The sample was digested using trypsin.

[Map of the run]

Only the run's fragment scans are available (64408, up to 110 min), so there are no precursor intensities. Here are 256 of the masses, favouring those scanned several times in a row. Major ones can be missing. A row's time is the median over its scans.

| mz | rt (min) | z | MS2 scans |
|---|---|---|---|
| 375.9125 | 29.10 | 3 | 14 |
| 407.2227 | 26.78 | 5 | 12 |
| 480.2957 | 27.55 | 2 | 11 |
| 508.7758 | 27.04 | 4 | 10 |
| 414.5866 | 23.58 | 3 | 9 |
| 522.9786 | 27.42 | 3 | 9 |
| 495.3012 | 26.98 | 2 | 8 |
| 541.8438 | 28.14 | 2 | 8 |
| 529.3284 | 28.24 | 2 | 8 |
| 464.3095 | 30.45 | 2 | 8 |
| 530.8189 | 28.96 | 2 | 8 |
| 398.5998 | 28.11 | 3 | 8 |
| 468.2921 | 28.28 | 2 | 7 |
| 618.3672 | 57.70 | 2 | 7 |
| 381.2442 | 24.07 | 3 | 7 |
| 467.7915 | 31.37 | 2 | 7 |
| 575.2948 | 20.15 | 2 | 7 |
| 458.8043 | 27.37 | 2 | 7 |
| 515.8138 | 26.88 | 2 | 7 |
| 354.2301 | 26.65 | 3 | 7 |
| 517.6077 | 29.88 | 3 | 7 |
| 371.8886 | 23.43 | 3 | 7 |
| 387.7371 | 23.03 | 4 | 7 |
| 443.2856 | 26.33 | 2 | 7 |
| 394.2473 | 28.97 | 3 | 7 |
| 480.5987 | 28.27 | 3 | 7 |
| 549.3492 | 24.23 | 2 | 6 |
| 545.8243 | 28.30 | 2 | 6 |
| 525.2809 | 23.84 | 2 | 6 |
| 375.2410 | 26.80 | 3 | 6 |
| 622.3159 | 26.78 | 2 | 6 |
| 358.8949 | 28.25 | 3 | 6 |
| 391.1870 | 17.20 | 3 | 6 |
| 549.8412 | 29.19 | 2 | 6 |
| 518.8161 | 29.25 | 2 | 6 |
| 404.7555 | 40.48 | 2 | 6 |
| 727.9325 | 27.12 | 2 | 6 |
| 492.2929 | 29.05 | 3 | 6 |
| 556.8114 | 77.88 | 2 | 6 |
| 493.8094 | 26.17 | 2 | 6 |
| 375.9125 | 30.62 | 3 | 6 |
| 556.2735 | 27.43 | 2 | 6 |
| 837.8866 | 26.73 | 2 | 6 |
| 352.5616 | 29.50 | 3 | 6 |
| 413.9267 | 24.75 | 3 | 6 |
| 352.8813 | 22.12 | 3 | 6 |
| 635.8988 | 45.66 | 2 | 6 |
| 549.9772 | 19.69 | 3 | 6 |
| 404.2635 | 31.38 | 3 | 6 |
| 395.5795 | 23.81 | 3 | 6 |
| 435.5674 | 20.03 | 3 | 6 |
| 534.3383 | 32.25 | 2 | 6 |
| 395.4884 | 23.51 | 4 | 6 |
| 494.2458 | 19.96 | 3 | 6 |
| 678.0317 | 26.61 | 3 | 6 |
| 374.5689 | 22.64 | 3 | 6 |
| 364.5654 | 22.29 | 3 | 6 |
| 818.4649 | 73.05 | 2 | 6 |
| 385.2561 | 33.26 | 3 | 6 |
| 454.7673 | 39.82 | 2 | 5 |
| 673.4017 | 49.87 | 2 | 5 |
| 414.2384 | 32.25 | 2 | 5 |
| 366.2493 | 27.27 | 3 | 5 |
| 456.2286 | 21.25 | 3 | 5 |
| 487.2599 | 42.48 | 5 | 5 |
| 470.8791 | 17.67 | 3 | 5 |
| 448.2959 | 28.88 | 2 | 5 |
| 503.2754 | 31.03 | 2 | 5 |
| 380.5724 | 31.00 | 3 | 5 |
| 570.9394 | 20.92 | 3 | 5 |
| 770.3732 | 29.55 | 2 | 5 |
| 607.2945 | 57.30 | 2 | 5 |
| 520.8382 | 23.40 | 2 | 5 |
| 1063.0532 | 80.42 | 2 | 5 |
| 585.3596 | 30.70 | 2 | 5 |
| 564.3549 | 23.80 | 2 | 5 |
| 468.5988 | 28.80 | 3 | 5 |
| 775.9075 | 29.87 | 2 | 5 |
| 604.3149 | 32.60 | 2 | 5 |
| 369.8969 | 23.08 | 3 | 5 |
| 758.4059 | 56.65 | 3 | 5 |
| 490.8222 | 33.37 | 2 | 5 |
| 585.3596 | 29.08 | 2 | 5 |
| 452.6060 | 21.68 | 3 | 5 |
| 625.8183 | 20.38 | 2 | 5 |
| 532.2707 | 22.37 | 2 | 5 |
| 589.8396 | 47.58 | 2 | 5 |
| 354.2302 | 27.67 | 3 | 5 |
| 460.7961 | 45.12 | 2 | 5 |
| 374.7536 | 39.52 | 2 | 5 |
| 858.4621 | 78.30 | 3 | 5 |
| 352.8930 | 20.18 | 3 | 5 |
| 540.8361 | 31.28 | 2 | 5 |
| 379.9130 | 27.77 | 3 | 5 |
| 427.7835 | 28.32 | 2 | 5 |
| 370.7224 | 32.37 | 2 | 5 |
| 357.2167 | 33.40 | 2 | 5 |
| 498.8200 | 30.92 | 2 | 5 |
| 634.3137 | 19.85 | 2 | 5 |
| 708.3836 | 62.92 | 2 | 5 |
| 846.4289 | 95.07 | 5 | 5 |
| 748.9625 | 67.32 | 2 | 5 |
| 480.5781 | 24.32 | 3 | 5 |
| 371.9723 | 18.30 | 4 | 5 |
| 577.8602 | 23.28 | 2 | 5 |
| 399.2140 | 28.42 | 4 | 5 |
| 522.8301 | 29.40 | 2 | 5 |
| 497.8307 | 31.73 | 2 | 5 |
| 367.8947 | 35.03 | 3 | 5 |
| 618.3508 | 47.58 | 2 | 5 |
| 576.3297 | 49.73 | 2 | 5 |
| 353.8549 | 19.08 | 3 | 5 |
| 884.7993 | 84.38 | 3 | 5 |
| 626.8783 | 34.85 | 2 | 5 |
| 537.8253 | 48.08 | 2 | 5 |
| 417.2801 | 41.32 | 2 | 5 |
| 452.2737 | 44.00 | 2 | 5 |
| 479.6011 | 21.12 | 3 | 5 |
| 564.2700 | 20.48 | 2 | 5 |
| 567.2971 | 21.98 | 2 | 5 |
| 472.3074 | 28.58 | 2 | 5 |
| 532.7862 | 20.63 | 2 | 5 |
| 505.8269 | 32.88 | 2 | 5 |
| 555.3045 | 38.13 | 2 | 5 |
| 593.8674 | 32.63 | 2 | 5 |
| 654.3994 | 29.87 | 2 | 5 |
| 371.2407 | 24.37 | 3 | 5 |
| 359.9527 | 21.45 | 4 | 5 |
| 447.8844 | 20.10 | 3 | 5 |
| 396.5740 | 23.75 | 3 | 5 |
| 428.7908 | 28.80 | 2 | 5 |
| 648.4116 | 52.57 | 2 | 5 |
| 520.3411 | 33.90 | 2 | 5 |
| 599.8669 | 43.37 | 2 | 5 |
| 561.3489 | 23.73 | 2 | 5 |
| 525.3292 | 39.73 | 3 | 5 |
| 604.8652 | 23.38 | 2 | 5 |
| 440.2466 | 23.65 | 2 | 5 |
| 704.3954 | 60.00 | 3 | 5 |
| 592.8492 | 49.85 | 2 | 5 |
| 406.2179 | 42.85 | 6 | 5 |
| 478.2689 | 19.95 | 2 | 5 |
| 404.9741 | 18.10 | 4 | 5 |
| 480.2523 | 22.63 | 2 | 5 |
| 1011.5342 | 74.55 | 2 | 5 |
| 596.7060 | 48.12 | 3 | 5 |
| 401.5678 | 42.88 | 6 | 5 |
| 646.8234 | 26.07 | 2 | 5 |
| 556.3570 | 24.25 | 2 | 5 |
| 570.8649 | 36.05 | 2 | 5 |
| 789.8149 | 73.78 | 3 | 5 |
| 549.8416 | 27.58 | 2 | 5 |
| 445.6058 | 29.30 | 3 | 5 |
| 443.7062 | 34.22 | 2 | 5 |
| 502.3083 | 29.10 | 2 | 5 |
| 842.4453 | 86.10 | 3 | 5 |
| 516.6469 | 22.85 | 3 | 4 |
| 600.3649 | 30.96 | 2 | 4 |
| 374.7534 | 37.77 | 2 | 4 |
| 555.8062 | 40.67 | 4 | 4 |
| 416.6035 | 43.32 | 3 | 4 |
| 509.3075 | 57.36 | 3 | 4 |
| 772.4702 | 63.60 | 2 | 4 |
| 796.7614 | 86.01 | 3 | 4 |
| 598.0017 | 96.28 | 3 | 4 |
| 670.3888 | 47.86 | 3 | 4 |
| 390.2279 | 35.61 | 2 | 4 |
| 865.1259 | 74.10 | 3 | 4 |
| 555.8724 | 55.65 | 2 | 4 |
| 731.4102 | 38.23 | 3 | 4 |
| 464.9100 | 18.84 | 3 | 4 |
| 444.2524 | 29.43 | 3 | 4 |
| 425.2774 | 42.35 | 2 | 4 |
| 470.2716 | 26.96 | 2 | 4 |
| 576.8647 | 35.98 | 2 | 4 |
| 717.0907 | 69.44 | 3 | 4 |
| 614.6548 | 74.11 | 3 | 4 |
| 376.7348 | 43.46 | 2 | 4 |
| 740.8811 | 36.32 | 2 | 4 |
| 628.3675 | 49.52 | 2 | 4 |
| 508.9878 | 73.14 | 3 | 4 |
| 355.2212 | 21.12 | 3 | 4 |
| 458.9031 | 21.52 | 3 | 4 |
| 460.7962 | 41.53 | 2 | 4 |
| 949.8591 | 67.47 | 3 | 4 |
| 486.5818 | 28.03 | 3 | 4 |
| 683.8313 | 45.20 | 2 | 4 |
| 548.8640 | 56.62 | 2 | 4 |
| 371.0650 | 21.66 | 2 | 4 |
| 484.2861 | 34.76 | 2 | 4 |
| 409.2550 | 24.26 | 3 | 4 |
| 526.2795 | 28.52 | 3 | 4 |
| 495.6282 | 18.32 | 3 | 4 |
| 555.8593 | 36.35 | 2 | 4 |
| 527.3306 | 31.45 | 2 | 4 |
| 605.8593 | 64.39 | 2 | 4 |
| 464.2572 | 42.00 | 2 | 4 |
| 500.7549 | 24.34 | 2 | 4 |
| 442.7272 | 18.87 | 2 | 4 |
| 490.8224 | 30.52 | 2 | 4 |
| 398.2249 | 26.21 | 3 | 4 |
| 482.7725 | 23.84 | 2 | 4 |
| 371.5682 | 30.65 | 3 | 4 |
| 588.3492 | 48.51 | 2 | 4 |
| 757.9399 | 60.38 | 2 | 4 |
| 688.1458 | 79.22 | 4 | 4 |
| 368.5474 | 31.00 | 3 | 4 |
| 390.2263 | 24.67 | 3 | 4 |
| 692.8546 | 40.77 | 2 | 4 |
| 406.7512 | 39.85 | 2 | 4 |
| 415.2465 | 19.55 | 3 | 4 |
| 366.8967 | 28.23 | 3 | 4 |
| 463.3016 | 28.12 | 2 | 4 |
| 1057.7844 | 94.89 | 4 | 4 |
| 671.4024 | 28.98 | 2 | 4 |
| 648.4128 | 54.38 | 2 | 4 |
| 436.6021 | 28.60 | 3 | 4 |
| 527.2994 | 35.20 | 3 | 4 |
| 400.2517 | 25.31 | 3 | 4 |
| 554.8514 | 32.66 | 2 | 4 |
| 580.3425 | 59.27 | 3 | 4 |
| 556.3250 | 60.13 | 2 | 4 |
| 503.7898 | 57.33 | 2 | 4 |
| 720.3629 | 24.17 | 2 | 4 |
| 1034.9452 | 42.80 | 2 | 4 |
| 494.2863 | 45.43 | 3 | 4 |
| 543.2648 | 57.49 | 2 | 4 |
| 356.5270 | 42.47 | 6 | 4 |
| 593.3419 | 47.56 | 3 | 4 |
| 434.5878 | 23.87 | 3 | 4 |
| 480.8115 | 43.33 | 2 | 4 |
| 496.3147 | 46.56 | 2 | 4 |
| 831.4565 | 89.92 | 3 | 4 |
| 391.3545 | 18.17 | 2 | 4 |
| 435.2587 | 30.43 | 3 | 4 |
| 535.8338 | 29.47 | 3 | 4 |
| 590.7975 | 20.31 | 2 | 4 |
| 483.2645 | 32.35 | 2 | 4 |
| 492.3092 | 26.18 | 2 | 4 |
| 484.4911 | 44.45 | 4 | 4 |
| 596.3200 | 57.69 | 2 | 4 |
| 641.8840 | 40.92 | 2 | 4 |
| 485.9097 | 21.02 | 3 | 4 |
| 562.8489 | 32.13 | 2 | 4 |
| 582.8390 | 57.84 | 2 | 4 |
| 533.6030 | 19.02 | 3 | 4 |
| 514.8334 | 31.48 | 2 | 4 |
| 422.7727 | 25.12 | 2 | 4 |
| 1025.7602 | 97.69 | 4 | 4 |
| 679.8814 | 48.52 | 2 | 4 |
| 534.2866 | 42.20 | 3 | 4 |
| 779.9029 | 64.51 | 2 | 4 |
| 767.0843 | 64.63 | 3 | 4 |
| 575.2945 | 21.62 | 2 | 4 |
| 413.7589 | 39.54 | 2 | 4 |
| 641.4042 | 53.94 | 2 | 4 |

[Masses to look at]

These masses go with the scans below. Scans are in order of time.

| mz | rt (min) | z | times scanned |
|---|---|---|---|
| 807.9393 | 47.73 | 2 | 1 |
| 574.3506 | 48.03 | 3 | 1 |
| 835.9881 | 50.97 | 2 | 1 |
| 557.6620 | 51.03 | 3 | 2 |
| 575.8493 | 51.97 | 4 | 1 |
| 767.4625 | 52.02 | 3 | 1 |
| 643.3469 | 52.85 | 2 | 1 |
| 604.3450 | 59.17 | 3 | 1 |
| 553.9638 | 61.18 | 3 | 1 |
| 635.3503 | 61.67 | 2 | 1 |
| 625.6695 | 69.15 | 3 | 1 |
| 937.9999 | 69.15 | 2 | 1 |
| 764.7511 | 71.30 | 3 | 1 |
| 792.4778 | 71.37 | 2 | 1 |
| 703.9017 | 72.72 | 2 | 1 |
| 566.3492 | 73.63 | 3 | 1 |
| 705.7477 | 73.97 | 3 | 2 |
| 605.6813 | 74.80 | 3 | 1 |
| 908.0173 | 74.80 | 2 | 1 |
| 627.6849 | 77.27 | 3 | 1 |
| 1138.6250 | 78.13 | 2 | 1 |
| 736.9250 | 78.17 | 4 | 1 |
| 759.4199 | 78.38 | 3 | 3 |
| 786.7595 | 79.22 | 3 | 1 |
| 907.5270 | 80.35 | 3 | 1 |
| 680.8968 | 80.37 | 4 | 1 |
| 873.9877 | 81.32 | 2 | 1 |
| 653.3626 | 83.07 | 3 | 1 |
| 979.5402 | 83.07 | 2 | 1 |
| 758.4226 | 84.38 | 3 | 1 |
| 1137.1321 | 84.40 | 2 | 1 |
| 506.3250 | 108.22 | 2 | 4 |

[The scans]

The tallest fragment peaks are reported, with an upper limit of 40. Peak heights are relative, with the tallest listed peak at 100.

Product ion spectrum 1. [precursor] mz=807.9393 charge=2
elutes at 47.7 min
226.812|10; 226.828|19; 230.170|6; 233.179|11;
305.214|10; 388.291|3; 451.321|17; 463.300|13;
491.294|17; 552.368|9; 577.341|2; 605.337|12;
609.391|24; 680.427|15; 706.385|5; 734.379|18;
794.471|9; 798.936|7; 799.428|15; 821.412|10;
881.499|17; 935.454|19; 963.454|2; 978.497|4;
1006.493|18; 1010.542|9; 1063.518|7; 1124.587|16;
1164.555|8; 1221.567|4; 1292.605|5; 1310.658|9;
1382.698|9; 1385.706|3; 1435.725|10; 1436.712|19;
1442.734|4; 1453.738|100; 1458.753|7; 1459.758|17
Best candidate: [TMTpro]-WNESNAGTK[TMTpro] (99%)
Peak annotations:
305.214  cleaved tag
451.321  y1
463.300  a1
491.294  b1
552.368  y2
577.341  a2
605.337  b2
609.391  y3
680.427  y4
706.385  a3
734.379  b3
794.471  y5
798.936  precursor-H2O++
799.428  precursor-NH3++
821.412  b4
881.499  y6
935.454  b5
978.497  a6
1006.493  b6
1010.542  y7
1063.518  b7
1124.587  y8
1164.555  b8

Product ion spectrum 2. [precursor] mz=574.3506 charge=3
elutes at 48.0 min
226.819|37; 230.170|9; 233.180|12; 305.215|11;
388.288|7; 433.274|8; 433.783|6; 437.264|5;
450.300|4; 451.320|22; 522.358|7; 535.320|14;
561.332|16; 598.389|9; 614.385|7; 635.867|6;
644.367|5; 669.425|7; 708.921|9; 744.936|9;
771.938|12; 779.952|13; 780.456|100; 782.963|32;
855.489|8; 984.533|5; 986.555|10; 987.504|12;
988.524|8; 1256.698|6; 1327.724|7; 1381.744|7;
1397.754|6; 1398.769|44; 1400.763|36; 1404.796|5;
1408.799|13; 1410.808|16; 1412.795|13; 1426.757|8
Best candidate: [TMTpro]-K[TMTpro]EGEAFK[TMTpro] (99%)
Peak annotations:
305.215  cleaved tag
433.783  b2++
451.320  y1
598.389  y2
635.867  b6++
669.425  y3
780.456  y4-H2O
855.489  y5
984.533  y6

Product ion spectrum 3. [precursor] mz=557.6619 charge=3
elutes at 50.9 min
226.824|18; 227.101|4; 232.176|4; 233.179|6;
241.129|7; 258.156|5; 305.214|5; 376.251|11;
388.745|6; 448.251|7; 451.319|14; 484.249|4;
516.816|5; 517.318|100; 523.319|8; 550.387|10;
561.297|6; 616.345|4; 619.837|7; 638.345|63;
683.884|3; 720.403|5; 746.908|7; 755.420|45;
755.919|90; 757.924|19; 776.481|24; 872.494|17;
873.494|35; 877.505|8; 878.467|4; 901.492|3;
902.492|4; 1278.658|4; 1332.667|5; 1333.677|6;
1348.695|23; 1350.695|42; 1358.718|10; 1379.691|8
Best candidate: [TMTpro]-AFDTRPEVK[TMTpro] (99%)
Peak annotations:
305.214  cleaved tag
376.251  b1
388.745  y4++
448.251  b5++
451.319  y1
484.249  int TRPE
517.318  y6++
523.319  b2
550.387  y2
561.297  b7++
638.345  b3
776.481  y4
878.467  b5-NH3

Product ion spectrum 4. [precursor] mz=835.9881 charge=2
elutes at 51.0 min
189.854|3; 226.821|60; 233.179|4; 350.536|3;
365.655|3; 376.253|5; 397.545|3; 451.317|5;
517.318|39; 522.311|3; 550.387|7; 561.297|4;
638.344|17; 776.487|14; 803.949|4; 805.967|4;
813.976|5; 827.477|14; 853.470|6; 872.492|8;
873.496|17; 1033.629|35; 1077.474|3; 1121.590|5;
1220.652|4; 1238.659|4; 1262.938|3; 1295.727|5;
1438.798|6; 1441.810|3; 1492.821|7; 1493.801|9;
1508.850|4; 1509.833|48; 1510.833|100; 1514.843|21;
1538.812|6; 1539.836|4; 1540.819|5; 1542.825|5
Same neutral mass as scan 3, at another charge and at about the same time. Recurring here: that scan's b1, b3, b7++, y1, y2, y4 and y6++.
Best candidate: [TMTpro]-AFDTRPEVK[TMTpro] (98%)
Peak annotations:
376.253  b1
451.317  y1
517.318  y6++
550.387  y2
561.297  b7++
638.344  b3
776.487  y4
827.477  precursor-NH3++
1033.629  y6
1121.590  b7
1220.652  b8
1295.727  y8

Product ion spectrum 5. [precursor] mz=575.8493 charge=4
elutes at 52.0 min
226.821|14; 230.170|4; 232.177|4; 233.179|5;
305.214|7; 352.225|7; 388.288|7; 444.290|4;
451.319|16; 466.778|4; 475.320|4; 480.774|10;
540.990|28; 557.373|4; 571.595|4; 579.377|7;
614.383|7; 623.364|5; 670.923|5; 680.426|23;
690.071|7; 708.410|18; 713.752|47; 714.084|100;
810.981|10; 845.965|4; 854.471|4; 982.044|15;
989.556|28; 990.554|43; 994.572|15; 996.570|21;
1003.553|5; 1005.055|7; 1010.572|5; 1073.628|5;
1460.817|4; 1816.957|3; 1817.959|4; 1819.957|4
Best candidate: [TMTpro]-RLEQEIK[TMTpro]DTQK[TMTpro] (99%)
Peak annotations:
305.214  cleaved tag
352.225  b3++
451.319  y1
480.774  b5++
540.990  b8+++
557.373  b2-NH3
571.595  precursor-NH3++++
579.377  y2
614.383  y5++
670.923  y6++
680.426  y3
810.981  b8++
1073.628  b6

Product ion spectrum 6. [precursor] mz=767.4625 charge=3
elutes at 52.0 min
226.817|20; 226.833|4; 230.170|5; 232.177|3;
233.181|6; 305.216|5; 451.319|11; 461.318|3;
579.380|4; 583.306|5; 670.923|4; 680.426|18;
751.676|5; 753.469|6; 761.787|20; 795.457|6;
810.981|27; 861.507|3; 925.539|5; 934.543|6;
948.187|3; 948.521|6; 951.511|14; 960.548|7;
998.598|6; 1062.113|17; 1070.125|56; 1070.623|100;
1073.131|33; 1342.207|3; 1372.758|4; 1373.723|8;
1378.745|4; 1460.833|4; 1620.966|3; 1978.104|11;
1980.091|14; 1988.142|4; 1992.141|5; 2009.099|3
Same neutral mass as scan 5, at another charge and at about the same time. The peaks in common include scan 5's b8++, y1, y2, y3 and y6++.
Best candidate: [TMTpro]-RLEQEIK[TMTpro]DTQK[TMTpro] (99%)
Peak annotations:
305.216  cleaved tag
451.319  y1
461.318  b1
579.380  y2
670.923  y6++
680.426  y3
753.469  b7++
761.787  precursor-NH3+++
795.457  y4
810.981  b8++
861.507  b9++
925.539  b10++
960.548  b5
1620.966  b8

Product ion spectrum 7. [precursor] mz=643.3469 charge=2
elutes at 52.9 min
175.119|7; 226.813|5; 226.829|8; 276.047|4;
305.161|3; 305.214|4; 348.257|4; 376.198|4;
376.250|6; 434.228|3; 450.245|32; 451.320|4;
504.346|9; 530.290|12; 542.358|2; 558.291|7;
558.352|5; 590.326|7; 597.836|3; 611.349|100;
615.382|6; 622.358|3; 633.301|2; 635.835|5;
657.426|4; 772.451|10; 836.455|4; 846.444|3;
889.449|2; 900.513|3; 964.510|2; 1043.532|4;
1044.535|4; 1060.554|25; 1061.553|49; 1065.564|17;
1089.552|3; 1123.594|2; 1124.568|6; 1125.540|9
Best candidate: [TMTpro]-AM[Oxidation]VVDQFR (99%)
Peak annotations:
175.119  y1
305.161  y2-NH3
305.214  cleaved tag
348.257  a1
376.250  b1
450.245  y3
611.349  precursor-CH4SO++
622.358  b3
657.426  b4-CH4SO
772.451  b5-CH4SO
836.455  b5
846.444  y7-CH4SO
900.513  b6-CH4SO
964.510  b6

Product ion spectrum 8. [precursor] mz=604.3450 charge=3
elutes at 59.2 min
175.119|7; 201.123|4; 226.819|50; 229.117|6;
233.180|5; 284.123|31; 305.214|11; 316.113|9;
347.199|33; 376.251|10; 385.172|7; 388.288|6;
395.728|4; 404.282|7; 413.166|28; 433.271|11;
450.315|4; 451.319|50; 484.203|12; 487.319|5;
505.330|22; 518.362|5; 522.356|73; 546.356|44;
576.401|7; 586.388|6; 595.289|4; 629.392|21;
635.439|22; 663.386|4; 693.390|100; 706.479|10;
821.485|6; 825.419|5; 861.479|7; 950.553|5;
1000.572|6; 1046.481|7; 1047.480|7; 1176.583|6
Best candidate: [TMTpro]-AGLM[Oxidation]PADEAIAK[TMTpro] (99%)
Peak annotations:
284.123  int PAD
305.214  cleaved tag
316.113  int ADE
376.251  b1
413.166  int PADE
433.271  b2
451.319  y1
484.203  int PADEA
505.330  y2-NH3
518.362  a3
522.356  y2
546.356  b3
629.392  b4-CH4SO
635.439  y3
693.390  b4
706.479  y4
861.479  b6
950.553  y6
1176.583  b9

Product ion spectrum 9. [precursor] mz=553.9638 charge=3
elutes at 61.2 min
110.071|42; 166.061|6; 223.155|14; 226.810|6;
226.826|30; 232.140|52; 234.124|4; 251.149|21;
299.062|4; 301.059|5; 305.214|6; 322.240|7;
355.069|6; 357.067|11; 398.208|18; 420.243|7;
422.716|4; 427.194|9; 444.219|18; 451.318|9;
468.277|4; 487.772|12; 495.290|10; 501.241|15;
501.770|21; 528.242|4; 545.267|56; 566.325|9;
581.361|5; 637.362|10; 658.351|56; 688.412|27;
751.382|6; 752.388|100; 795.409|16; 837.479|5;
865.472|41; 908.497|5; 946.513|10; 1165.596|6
Best candidate: no confident match

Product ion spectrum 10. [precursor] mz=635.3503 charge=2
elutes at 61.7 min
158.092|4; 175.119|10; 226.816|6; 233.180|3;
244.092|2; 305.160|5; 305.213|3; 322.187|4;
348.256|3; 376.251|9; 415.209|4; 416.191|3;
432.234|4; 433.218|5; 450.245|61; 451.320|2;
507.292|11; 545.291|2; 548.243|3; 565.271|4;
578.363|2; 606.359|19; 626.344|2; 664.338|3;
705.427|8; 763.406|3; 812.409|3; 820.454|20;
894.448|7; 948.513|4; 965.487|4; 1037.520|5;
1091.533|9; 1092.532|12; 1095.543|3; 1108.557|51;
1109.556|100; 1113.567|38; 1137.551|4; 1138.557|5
Against scan 7, the neutral mass is about 15.99 Da lighter. The peaks in common include that scan's b1, y1 and y3. Moved by the same mass: that scan's b3 to 606.359, b5 to 820.454, b6 to 948.513.
Best candidate: [TMTpro]-AMVVDQFR (99%)
Peak annotations:
158.092  y1-NH3
175.119  y1
244.092  int DQ
305.160  y2-NH3
305.213  cleaved tag
322.187  y2
348.256  a1
376.251  b1
432.234  y3-H2O
433.218  y3-NH3
450.245  y3
507.292  b2
548.243  y4-NH3
565.271  y4
578.363  a3
606.359  b3
626.344  precursor-H2O++
664.338  y5
705.427  b4
763.406  y6
820.454  b5
894.448  y7
948.513  b6

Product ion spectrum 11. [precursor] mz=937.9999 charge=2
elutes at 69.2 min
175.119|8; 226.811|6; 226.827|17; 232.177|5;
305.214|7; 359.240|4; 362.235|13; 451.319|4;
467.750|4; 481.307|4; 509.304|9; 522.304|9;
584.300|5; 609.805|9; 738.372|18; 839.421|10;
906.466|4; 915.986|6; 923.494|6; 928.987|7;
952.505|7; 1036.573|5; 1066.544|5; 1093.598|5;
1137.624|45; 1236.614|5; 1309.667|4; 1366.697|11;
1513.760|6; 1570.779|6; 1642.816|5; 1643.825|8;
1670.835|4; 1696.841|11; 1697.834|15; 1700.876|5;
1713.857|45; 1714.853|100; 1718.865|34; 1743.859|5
Best candidate: [TMTpro]-GFGGDTLNTSVYIAR (99%)
Peak annotations:
175.119  y1
305.214  cleaved tag
359.240  y3
362.235  b1
481.307  a2
509.304  b2
522.304  y4
738.372  b5
839.421  b6
906.466  y8-NH3
923.494  y8
928.987  precursor-H2O++
952.505  b7
1036.573  y9
1066.544  b8
1137.624  y10
1236.614  b10-H2O
1309.667  y12
1366.697  y13
1513.760  y14
1700.876  b14

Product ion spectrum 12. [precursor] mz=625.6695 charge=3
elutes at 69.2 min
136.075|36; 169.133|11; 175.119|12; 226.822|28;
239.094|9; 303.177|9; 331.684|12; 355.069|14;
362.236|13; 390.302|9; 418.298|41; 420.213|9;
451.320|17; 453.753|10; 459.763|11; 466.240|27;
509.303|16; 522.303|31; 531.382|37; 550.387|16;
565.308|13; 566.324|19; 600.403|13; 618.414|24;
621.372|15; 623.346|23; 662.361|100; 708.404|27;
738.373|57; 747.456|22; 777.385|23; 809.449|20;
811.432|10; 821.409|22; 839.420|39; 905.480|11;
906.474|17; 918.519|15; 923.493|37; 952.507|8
The same neutral mass as scan 11, at another charge and at about the same time. Recurring here: scan 11's b1, b2, b5, b6, b7, y1, y4 and y8.
Best candidate: [TMTpro]-GFGGDTLNTSVYIAR (99%)
Peak annotations:
136.075  imm Y
175.119  y1
362.236  b1
509.303  b2
522.303  y4
566.324  b3
621.372  y5
623.346  b4
708.404  y6
738.373  b5
809.449  y7
821.409  b6-H2O
839.420  b6
905.480  y8-H2O
906.474  y8-NH3
923.493  y8
952.507  b7

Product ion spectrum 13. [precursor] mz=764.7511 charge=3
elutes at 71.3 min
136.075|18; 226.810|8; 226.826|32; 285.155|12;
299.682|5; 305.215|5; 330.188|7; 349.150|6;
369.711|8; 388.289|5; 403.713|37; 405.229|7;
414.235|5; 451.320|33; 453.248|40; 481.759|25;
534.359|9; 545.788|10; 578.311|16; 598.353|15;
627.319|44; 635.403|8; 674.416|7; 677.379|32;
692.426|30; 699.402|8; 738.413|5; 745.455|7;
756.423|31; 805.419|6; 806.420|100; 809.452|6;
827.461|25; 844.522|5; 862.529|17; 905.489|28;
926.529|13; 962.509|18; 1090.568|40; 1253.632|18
Best candidate: [TMTpro]-DGTVEVGQYIVAGTM[Oxidation]K[TMTpro] (99%)
Peak annotations:
136.075  imm Y
285.155  int VGQ
299.682  y2++
305.215  cleaved tag
349.150  int GQY
369.711  y4-H2O++
405.229  y5-H2O++
414.235  y5++
451.320  y1
534.359  y2-CH4SO
578.311  b3
598.353  y2
635.403  y3-CH4SO
677.379  b4
692.426  y4-CH4SO
699.402  y3
738.413  y4-H2O
756.423  y4
806.420  b5
809.452  y5-H2O
827.461  y5
862.529  y6-CH4SO
905.489  b6
926.529  y6
962.509  b7
1090.568  b8
1253.632  b9

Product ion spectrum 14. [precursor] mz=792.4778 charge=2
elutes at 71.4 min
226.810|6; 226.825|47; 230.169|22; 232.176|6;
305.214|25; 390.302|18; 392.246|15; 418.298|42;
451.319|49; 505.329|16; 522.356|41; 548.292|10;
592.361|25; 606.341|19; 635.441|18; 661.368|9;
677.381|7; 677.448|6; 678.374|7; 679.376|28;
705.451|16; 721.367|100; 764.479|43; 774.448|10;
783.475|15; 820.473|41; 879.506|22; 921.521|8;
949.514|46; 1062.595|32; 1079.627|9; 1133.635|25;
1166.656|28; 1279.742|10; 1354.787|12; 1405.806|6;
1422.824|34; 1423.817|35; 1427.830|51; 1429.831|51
Best candidate: [TMTpro]-LSSIDEIAK[TMTpro] (99%)
Peak annotations:
305.214  cleaved tag
390.302  a1
418.298  b1
451.319  y1
505.329  b2
522.356  y2
592.361  b3
635.441  y3
677.448  a4
705.451  b4
764.479  y4
783.475  precursor-H2O++
820.473  b5
879.506  y5
921.521  a6
949.514  b6
1062.595  b7
1079.627  y7
1133.635  b8
1166.656  y8

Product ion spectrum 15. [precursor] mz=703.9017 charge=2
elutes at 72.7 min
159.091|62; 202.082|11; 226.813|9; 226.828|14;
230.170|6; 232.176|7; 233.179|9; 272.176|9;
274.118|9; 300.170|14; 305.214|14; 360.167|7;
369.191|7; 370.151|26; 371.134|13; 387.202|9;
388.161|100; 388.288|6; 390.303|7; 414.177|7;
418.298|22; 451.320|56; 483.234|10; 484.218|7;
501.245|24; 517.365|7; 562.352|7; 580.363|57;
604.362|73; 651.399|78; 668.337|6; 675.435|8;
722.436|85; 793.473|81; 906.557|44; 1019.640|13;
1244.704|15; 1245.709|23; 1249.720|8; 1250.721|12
Best candidate: NSWLLAAAEK[TMTpro] (99%)
Peak annotations:
159.091  imm W
202.082  b2
272.176  int WL-CO
274.118  int SW
300.170  int WL
305.214  cleaved tag
360.167  a3
369.191  int SWL-H2O
370.151  b3-H2O
371.134  b3-NH3
387.202  int SWL
388.161  b3
451.320  y1
483.234  b4-H2O
484.218  b4-NH3
501.245  b4
562.352  y2-H2O
580.363  y2
651.399  y3
668.337  b6-NH3
722.436  y4
793.473  y5
906.557  y6
1019.640  y7

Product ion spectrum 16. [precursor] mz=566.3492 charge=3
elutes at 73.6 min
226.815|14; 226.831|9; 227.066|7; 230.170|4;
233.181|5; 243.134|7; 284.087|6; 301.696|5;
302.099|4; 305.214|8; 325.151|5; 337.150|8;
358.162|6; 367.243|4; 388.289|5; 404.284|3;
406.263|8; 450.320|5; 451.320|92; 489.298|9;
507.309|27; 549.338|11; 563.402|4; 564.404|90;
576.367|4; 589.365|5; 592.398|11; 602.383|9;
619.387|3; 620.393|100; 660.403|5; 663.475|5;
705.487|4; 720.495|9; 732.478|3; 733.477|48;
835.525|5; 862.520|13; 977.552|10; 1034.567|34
Best candidate: [TMTpro]-TTLIEN[Deamidated]GVLK[TMTpro] (99%)
Peak annotations:
243.134  int IE
284.087  int EN[Deamidated]G-H2O
302.099  int EN[Deamidated]G
305.214  cleaved tag
358.162  int IEN[Deamidated]
406.263  b1
451.320  y1
489.298  b2-H2O
507.309  b2
564.404  y2
592.398  a3
602.383  b3-H2O
620.393  b3
663.475  y3
705.487  a4
720.495  y4
733.477  b4
835.525  y5
862.520  b5
977.552  b6
1034.567  b7

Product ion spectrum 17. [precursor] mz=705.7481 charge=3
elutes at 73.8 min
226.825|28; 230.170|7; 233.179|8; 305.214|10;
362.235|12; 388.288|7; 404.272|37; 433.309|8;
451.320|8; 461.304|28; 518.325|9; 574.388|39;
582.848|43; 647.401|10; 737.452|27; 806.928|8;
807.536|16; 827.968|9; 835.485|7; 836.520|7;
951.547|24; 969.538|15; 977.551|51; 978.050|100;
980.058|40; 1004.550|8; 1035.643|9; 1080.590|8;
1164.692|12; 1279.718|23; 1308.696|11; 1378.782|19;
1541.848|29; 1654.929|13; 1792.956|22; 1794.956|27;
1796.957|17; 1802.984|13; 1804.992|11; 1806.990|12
Best candidate: [TMTpro]-GVIYVDEIDK[TMTpro]ISR (99%)
Peak annotations:
305.214  cleaved tag
362.235  b1
404.272  y4++
433.309  a2
461.304  b2
518.325  y6++
574.388  b3
582.848  y7++
737.452  b4
807.536  y4
827.968  y11++
836.520  b5
951.547  b6
1035.643  y6
1080.590  b7
1164.692  y7
1279.718  y8
1308.696  b9
1378.782  y9
1541.848  y10
1654.929  y11

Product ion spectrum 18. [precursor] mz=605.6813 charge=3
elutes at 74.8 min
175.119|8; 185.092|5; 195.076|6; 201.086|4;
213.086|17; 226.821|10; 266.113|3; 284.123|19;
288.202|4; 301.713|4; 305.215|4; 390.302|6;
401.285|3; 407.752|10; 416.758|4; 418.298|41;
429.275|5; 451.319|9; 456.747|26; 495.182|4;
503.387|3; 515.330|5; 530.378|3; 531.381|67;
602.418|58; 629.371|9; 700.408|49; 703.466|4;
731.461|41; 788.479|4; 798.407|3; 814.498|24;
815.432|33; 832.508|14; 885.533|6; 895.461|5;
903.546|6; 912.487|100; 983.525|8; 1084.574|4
Best candidate: [TMTpro]-LIAETAPDANNLLR (99%)
Peak annotations:
175.119  y1
185.092  int PD-CO
201.086  int AE
213.086  int PD
284.123  int APD
288.202  y2
305.215  cleaved tag
390.302  a1
401.285  y3
418.298  b1
456.747  y8++
503.387  a2
515.330  y4
531.381  b2
602.418  b3
629.371  y5
700.408  y6
703.466  a4
731.461  b4
798.407  y7-NH3
814.498  b5-H2O
815.432  y7
832.508  b5
885.533  b6-H2O
895.461  y8-NH3
903.546  b6
912.487  y8
983.525  y9
1084.574  y10

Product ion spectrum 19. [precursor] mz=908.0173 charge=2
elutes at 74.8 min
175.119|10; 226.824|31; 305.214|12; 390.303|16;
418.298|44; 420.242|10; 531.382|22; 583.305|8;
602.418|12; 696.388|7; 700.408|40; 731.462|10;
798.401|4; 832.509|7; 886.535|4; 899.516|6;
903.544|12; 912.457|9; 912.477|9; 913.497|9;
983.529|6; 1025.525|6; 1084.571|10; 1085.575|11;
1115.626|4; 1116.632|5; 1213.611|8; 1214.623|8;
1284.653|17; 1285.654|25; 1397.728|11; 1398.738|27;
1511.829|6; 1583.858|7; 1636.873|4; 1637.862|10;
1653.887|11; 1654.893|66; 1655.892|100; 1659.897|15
The same neutral mass as scan 18, in a different charge state and at about the same time. The peaks in common include that scan's b3, b4, b5, b6, y1, y6, y9 and y10.
Best candidate: [TMTpro]-LIAETAPDANNLLR (99%)
Peak annotations:
175.119  y1
305.214  cleaved tag
390.303  a1
418.298  b1
531.382  b2
602.418  b3
700.408  y6
731.462  b4
798.401  y7-NH3
832.509  b5
903.544  b6
983.529  y9
1084.571  y10
1085.575  y10 M+1
1115.626  b8
1116.632  b8 M+1
1213.611  y11
1214.623  y11 M+1
1284.653  y12
1285.654  y12 M+1
1397.728  y13

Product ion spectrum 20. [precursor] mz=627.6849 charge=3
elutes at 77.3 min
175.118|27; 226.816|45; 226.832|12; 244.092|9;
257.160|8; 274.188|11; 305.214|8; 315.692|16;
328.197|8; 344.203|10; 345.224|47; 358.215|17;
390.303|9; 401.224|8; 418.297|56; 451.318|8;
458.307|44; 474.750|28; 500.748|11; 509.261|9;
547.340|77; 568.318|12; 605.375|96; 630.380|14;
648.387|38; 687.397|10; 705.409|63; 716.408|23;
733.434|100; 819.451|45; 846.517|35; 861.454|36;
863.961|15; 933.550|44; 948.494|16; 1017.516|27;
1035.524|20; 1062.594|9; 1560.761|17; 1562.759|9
Best candidate: [TMTpro]-LETGNESLQFIAVR (99%)
Peak annotations:
175.118  y1
244.092  int NE
257.160  y2-NH3
274.188  y2
305.214  cleaved tag
328.197  y3-NH3
345.224  y3
390.303  a1
418.297  b1
458.307  y4
547.340  b2
605.375  y5
630.380  b3-H2O
648.387  b3
687.397  b4-H2O
705.409  b4
716.408  y6-NH3
733.434  y6
819.451  b5
846.517  y7
933.550  y8
948.494  b6
1017.516  b7-H2O
1035.524  b7
1062.594  y9

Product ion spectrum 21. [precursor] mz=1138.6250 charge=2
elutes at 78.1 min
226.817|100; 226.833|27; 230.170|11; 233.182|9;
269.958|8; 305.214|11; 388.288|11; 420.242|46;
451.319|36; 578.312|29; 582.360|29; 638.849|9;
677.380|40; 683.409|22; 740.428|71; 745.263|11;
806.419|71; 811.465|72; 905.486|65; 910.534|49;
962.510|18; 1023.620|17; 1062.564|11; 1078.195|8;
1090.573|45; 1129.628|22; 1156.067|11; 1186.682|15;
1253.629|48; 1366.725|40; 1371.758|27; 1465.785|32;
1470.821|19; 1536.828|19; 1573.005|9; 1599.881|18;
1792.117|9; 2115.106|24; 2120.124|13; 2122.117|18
Against scan 13, this peptide measures about 16.00 Da lighter. The peaks in common include that scan's b3, b4, b5, b6, b7, b8, b9 and y1. Moved by the same mass: that scan's y2 to 582.360, y3 to 683.409, y4 to 740.428, y5 to 811.465, y6 to 910.534.
Best candidate: [TMTpro]-DGTVEVGQYIVAGTMK[TMTpro] (99%)
Peak annotations:
305.214  cleaved tag
420.242  b1
451.319  y1
578.312  b3
582.360  y2
677.380  b4
683.409  y3
740.428  y4
806.419  b5
811.465  y5
905.486  b6
910.534  y6
962.510  b7
1023.620  y7
1090.573  b8
1129.628  precursor-H2O++
1186.682  y8
1253.629  b9
1366.725  b10
1371.758  y10
1465.785  b11
1470.821  y11
1536.828  b12
1599.881  y12

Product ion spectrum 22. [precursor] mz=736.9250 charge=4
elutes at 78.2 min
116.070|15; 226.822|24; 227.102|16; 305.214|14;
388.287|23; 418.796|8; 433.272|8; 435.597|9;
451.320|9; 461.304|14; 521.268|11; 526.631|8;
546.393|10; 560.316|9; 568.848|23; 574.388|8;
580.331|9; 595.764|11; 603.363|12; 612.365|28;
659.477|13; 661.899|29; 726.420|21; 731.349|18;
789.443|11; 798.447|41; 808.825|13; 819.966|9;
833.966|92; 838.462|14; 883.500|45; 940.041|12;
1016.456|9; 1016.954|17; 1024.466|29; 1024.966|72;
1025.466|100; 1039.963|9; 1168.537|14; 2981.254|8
Best candidate: [TMTpro]-VK[TMTpro]QGDSVESGAVLIK[TMTpro]FEEP (99%)
Peak annotations:
116.070  y1
227.102  y2-H2O
305.214  cleaved tag
418.796  b2++
546.393  int IK[TMTpro]
568.848  b5++
603.363  b6-H2O++
612.365  b6++
659.477  int LIK[TMTpro]
661.899  b7++
726.420  b8++
789.443  b10-H2O++
798.447  b10++
808.825  b15+++
833.966  b11++
838.462  int K[TMTpro]FEE
883.500  b12++
940.041  b13++

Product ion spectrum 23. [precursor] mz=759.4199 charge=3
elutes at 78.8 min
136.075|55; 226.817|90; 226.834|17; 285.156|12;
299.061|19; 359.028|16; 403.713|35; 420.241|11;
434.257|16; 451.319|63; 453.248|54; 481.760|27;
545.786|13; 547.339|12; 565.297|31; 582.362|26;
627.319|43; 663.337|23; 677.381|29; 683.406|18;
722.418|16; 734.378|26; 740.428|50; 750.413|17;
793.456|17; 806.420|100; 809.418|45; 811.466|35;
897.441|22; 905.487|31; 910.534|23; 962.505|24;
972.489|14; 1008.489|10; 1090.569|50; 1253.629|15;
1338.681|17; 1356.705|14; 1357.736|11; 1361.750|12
Same neutral mass as scan 21, in a different charge state. Recurring here: that scan's b8, b9, y1, y2, y3, y4, y5 and y6.
Best candidate: [TMTpro]-DGTVEVGQYIVAGTMK[TMTpro] (99%)
Peak annotations:
136.075  imm Y
285.156  int VGQ
420.241  b1
451.319  y1
582.362  y2
677.381  b4
683.406  y3
722.418  y4-H2O
740.428  y4
793.456  y5-H2O
806.420  b5
811.466  y5
905.487  b6
910.534  y6
962.505  b7
1090.569  b8
1253.629  b9

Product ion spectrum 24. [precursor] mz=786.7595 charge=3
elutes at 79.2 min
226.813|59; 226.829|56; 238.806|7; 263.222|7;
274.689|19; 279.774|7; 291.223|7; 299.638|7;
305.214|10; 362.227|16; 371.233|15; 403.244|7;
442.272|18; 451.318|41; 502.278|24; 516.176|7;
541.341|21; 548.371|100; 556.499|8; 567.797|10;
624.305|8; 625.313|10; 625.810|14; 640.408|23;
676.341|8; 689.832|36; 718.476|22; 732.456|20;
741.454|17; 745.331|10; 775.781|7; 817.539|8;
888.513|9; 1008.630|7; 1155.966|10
Best candidate: [TMTpro]-HVVTFN[Deamidated]MDEYVGLPK[TMTpro] (98%)
Peak annotations:
274.689  y2++
305.214  cleaved tag
362.227  b4-H2O++
371.233  b4++
442.272  b1
451.318  y1
502.278  b6++
541.341  b2
548.371  y2
567.797  b7++
625.313  b8++
625.810  b8++ M+1
640.408  b3
689.832  b9++
718.476  y4
741.454  b4
817.539  y5
888.513  b5

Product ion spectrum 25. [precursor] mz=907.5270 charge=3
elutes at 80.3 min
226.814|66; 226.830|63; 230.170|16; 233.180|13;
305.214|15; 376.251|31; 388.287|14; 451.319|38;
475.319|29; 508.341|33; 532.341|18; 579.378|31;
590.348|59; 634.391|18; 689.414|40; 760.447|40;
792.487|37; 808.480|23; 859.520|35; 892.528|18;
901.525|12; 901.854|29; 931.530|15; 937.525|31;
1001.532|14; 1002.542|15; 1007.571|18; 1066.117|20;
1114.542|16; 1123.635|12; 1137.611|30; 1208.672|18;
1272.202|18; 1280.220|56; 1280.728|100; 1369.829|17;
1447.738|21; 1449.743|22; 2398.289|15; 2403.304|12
Best candidate: [TMTpro]-AVDVAVYDTIK[TMTpro]ETQAGK[TMTpro] (99%)
Peak annotations:
305.214  cleaved tag
376.251  b1
451.319  y1
475.319  b2
508.341  y2
579.378  y3
590.348  b3
689.414  b4
760.447  b5
792.487  y9++
808.480  y5
859.520  b6
892.528  b11++
901.525  precursor-H2O+++
901.854  precursor-NH3+++
931.530  y11++
937.525  y6
1007.571  b13++
1066.117  y14++
1123.635  y15++
1137.611  b8
1369.829  y7

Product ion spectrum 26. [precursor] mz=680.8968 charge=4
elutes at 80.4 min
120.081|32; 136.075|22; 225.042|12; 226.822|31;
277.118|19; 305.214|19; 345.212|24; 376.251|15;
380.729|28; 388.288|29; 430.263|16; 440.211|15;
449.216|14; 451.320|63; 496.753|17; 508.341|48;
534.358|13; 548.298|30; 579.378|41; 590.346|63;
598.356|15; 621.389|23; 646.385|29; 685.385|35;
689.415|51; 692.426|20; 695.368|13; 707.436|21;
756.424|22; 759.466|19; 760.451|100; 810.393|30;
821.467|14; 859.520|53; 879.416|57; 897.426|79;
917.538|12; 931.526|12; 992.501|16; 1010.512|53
The same neutral mass as scan 25, at another charge and at about the same time. Recurring here: that scan's b3, b4, b5, b6, y1, y2, y3 and y11++.
Best candidate: [TMTpro]-AVDVAVYDTIK[TMTpro]ETQAGK[TMTpro] (99%)
Peak annotations:
136.075  imm Y
305.214  cleaved tag
376.251  b1
451.320  y1
508.341  y2
579.378  y3
590.346  b3
689.415  b4
707.436  y4
760.451  b5
859.520  b6
931.526  y11++
Apparently also in the isolation window: [TMTpro]-AGDFDSLFEASM[Oxidation]K[TMTpro]/3 at m/z 681.35, with b3 548.298, y2 598.356, y3 685.385, b4 695.368, y4 756.424, b5 810.393, b6 897.426, b7 1010.512

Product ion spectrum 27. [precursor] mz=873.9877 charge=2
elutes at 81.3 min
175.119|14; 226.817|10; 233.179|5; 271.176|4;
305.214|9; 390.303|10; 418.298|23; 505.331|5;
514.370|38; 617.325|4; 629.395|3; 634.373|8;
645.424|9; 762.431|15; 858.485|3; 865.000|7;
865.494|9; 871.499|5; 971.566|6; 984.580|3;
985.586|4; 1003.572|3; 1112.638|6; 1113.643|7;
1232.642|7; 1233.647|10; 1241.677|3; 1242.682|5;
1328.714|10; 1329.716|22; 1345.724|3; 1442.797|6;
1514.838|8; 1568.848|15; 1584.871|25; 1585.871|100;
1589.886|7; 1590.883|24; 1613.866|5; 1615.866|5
Best candidate: [TMTpro]-LENDIPVPGSVFR (90%)
Peak annotations:
175.119  y1
305.214  cleaved tag
390.303  a1
418.298  b1
858.485  y8
865.000  precursor-H2O++
865.494  precursor-H2O++ M+1
871.499  b5-H2O
971.566  y9

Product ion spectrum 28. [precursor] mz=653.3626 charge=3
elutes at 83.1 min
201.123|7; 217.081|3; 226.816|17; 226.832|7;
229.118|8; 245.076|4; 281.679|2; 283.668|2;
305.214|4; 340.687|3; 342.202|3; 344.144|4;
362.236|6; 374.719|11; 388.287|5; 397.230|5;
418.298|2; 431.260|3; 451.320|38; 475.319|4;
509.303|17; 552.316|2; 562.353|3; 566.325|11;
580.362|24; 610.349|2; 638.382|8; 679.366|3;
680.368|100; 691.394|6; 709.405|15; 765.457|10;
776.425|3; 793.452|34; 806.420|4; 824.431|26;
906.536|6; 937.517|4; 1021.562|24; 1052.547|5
Best candidate: [TMTpro]-GFGNILDIDEEK[TMTpro] (99%)
Peak annotations:
201.123  int LD-CO
217.081  int DE-CO
229.118  int LD
245.076  int DE
281.679  y2-H2O++
305.214  cleaved tag
342.202  int ILD
344.144  int DID
362.236  b1
451.320  y1
509.303  b2
562.353  y2-H2O
566.325  b3
580.362  y2
680.368  b4
691.394  y3-H2O
709.405  y3
765.457  a5
776.425  b5-NH3
793.452  b5
806.420  y4-H2O
824.431  y4
906.536  b6
937.517  y5
1021.562  b7
1052.547  y6

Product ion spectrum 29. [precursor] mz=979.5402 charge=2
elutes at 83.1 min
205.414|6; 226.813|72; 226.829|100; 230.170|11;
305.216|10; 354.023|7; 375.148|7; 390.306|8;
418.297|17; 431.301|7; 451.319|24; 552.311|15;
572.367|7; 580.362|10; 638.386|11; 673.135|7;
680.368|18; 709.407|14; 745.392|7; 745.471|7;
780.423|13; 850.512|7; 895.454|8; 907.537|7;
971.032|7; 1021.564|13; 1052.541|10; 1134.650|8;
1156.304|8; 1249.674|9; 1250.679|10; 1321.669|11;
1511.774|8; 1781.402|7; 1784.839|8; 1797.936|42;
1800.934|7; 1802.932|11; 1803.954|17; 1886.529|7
Same neutral mass as scan 28, at another charge and at about the same time. The peaks in common include that scan's b4, b7, y1, y2, y3 and y6.
Best candidate: [TMTpro]-GFGNILDIDEEK[TMTpro] (99%)
Peak annotations:
305.216  cleaved tag
451.319  y1
580.362  y2
680.368  b4
709.407  y3
971.032  precursor-NH3++
1021.564  b7
1052.541  y6
1134.650  b8
1249.674  b9
1250.679  b9 M+1
Apparently also in the isolation window: [TMTpro]-LGYPITDDLDIYTR/2 at m/z 980.02, with y4 552.311, b3 638.386, y6 780.423, y7 895.454, y11 1321.669

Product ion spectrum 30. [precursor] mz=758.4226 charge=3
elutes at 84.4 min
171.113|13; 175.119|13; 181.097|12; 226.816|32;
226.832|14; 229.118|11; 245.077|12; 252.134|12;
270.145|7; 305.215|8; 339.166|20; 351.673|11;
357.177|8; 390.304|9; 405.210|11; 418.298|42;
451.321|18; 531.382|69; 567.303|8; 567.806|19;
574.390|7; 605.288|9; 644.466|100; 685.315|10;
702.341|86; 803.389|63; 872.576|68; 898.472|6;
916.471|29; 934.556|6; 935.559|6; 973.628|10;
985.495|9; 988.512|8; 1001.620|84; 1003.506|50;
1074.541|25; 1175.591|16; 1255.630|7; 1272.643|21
Best candidate: [TMTpro]-ILILDEPTASLTPAETER (99%)
Peak annotations:
175.119  y1
229.118  int LD
245.077  int DE
252.134  int PTA-H2O
270.145  int PTA
305.215  cleaved tag
351.673  y6++
357.177  int PTAS
390.304  a1
405.210  y3
418.298  b1
531.382  b2
605.288  y5
644.466  b3
685.315  y6-NH3
702.341  y6
803.389  y7
872.576  b5
916.471  y8
973.628  a6
985.495  y9-H2O
1001.620  b6
1003.506  y9
1074.541  y10
1175.591  y11
1272.643  y12

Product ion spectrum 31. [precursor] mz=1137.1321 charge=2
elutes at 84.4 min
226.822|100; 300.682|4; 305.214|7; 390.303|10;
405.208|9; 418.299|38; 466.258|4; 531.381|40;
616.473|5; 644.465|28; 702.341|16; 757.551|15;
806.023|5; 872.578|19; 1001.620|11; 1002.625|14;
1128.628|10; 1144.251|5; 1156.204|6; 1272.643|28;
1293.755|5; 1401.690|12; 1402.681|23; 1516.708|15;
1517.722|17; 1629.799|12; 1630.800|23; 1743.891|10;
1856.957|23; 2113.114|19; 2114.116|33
Same neutral mass as scan 30, at another charge and at about the same time. The peaks in common include scan 30's b1, b2, b3, b5, b6, y3, y6 and y12.
Best candidate: [TMTpro]-ILILDEPTASLTPAETER (90%)
Peak annotations:
305.214  cleaved tag
390.303  a1
405.208  y3
418.299  b1
531.381  b2
616.473  a3
644.465  b3
702.341  y6
757.551  b4
872.578  b5
1001.620  b6
1002.625  b6 M+1
1128.628  precursor-NH3++
1272.643  y12
1401.690  y13
1516.708  y14
1517.722  y14 M+1
1629.799  y15
1630.800  y15 M+1

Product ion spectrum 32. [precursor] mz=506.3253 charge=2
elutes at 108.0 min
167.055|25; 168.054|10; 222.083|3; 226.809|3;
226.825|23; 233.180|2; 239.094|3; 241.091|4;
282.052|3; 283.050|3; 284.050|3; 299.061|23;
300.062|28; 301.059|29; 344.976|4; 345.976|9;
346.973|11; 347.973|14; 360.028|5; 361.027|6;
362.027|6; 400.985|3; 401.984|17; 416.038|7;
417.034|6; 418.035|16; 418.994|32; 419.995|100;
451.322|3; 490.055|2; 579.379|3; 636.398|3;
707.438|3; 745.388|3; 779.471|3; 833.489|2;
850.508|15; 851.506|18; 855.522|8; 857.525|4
Best candidate: no confident match

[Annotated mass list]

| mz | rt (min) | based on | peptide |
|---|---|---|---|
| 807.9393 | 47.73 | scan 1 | [TMTpro]-WNESNAGTK[TMTpro] |
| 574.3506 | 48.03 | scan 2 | [TMTpro]-K[TMTpro]EGEAFK[TMTpro] |
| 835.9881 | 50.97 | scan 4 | [TMTpro]-AFDTRPEVK[TMTpro] |
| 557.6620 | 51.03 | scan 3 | [TMTpro]-AFDTRPEVK[TMTpro] |
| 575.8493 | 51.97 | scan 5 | [TMTpro]-RLEQEIK[TMTpro]DTQK[TMTpro] |
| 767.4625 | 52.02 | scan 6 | [TMTpro]-RLEQEIK[TMTpro]DTQK[TMTpro] |
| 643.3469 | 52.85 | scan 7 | [TMTpro]-AM[Oxidation]VVDQFR |
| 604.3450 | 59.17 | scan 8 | [TMTpro]-AGLM[Oxidation]PADEAIAK[TMTpro] |
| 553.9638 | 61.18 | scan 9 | unlabelled |
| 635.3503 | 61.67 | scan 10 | [TMTpro]-AMVVDQFR |
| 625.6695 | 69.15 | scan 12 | [TMTpro]-GFGGDTLNTSVYIAR |
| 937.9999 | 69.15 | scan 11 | [TMTpro]-GFGGDTLNTSVYIAR |
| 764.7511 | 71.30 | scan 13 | [TMTpro]-DGTVEVGQYIVAGTM[Oxidation]K[TMTpro] |
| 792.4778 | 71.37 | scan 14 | [TMTpro]-LSSIDEIAK[TMTpro] |
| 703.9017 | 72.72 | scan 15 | NSWLLAAAEK[TMTpro] |
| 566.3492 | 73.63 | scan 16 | [TMTpro]-TTLIEN[Deamidated]GVLK[TMTpro] |
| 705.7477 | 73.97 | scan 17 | [TMTpro]-GVIYVDEIDK[TMTpro]ISR |
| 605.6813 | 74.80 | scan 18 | [TMTpro]-LIAETAPDANNLLR |
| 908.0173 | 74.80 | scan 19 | [TMTpro]-LIAETAPDANNLLR |
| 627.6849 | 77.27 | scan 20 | [TMTpro]-LETGNESLQFIAVR |
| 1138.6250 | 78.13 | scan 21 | [TMTpro]-DGTVEVGQYIVAGTMK[TMTpro] |
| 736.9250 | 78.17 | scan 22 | [TMTpro]-VK[TMTpro]QGDSVESGAVLIK[TMTpro]FEEP |
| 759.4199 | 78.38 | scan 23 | [TMTpro]-DGTVEVGQYIVAGTMK[TMTpro] |
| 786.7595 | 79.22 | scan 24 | [TMTpro]-HVVTFN[Deamidated]MDEYVGLPK[TMTpro] |
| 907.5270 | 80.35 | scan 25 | [TMTpro]-AVDVAVYDTIK[TMTpro]ETQAGK[TMTpro] |
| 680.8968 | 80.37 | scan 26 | [TMTpro]-AVDVAVYDTIK[TMTpro]ETQAGK[TMTpro] |
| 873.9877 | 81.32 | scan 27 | [TMTpro]-LENDIPVPGSVFR |
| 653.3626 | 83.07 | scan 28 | [TMTpro]-GFGNILDIDEEK[TMTpro] |
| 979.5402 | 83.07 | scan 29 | [TMTpro]-GFGNILDIDEEK[TMTpro] |
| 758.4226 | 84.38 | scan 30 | [TMTpro]-ILILDEPTASLTPAETER |
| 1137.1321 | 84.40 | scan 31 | [TMTpro]-ILILDEPTASLTPAETER |
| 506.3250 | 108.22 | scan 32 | unlabelled |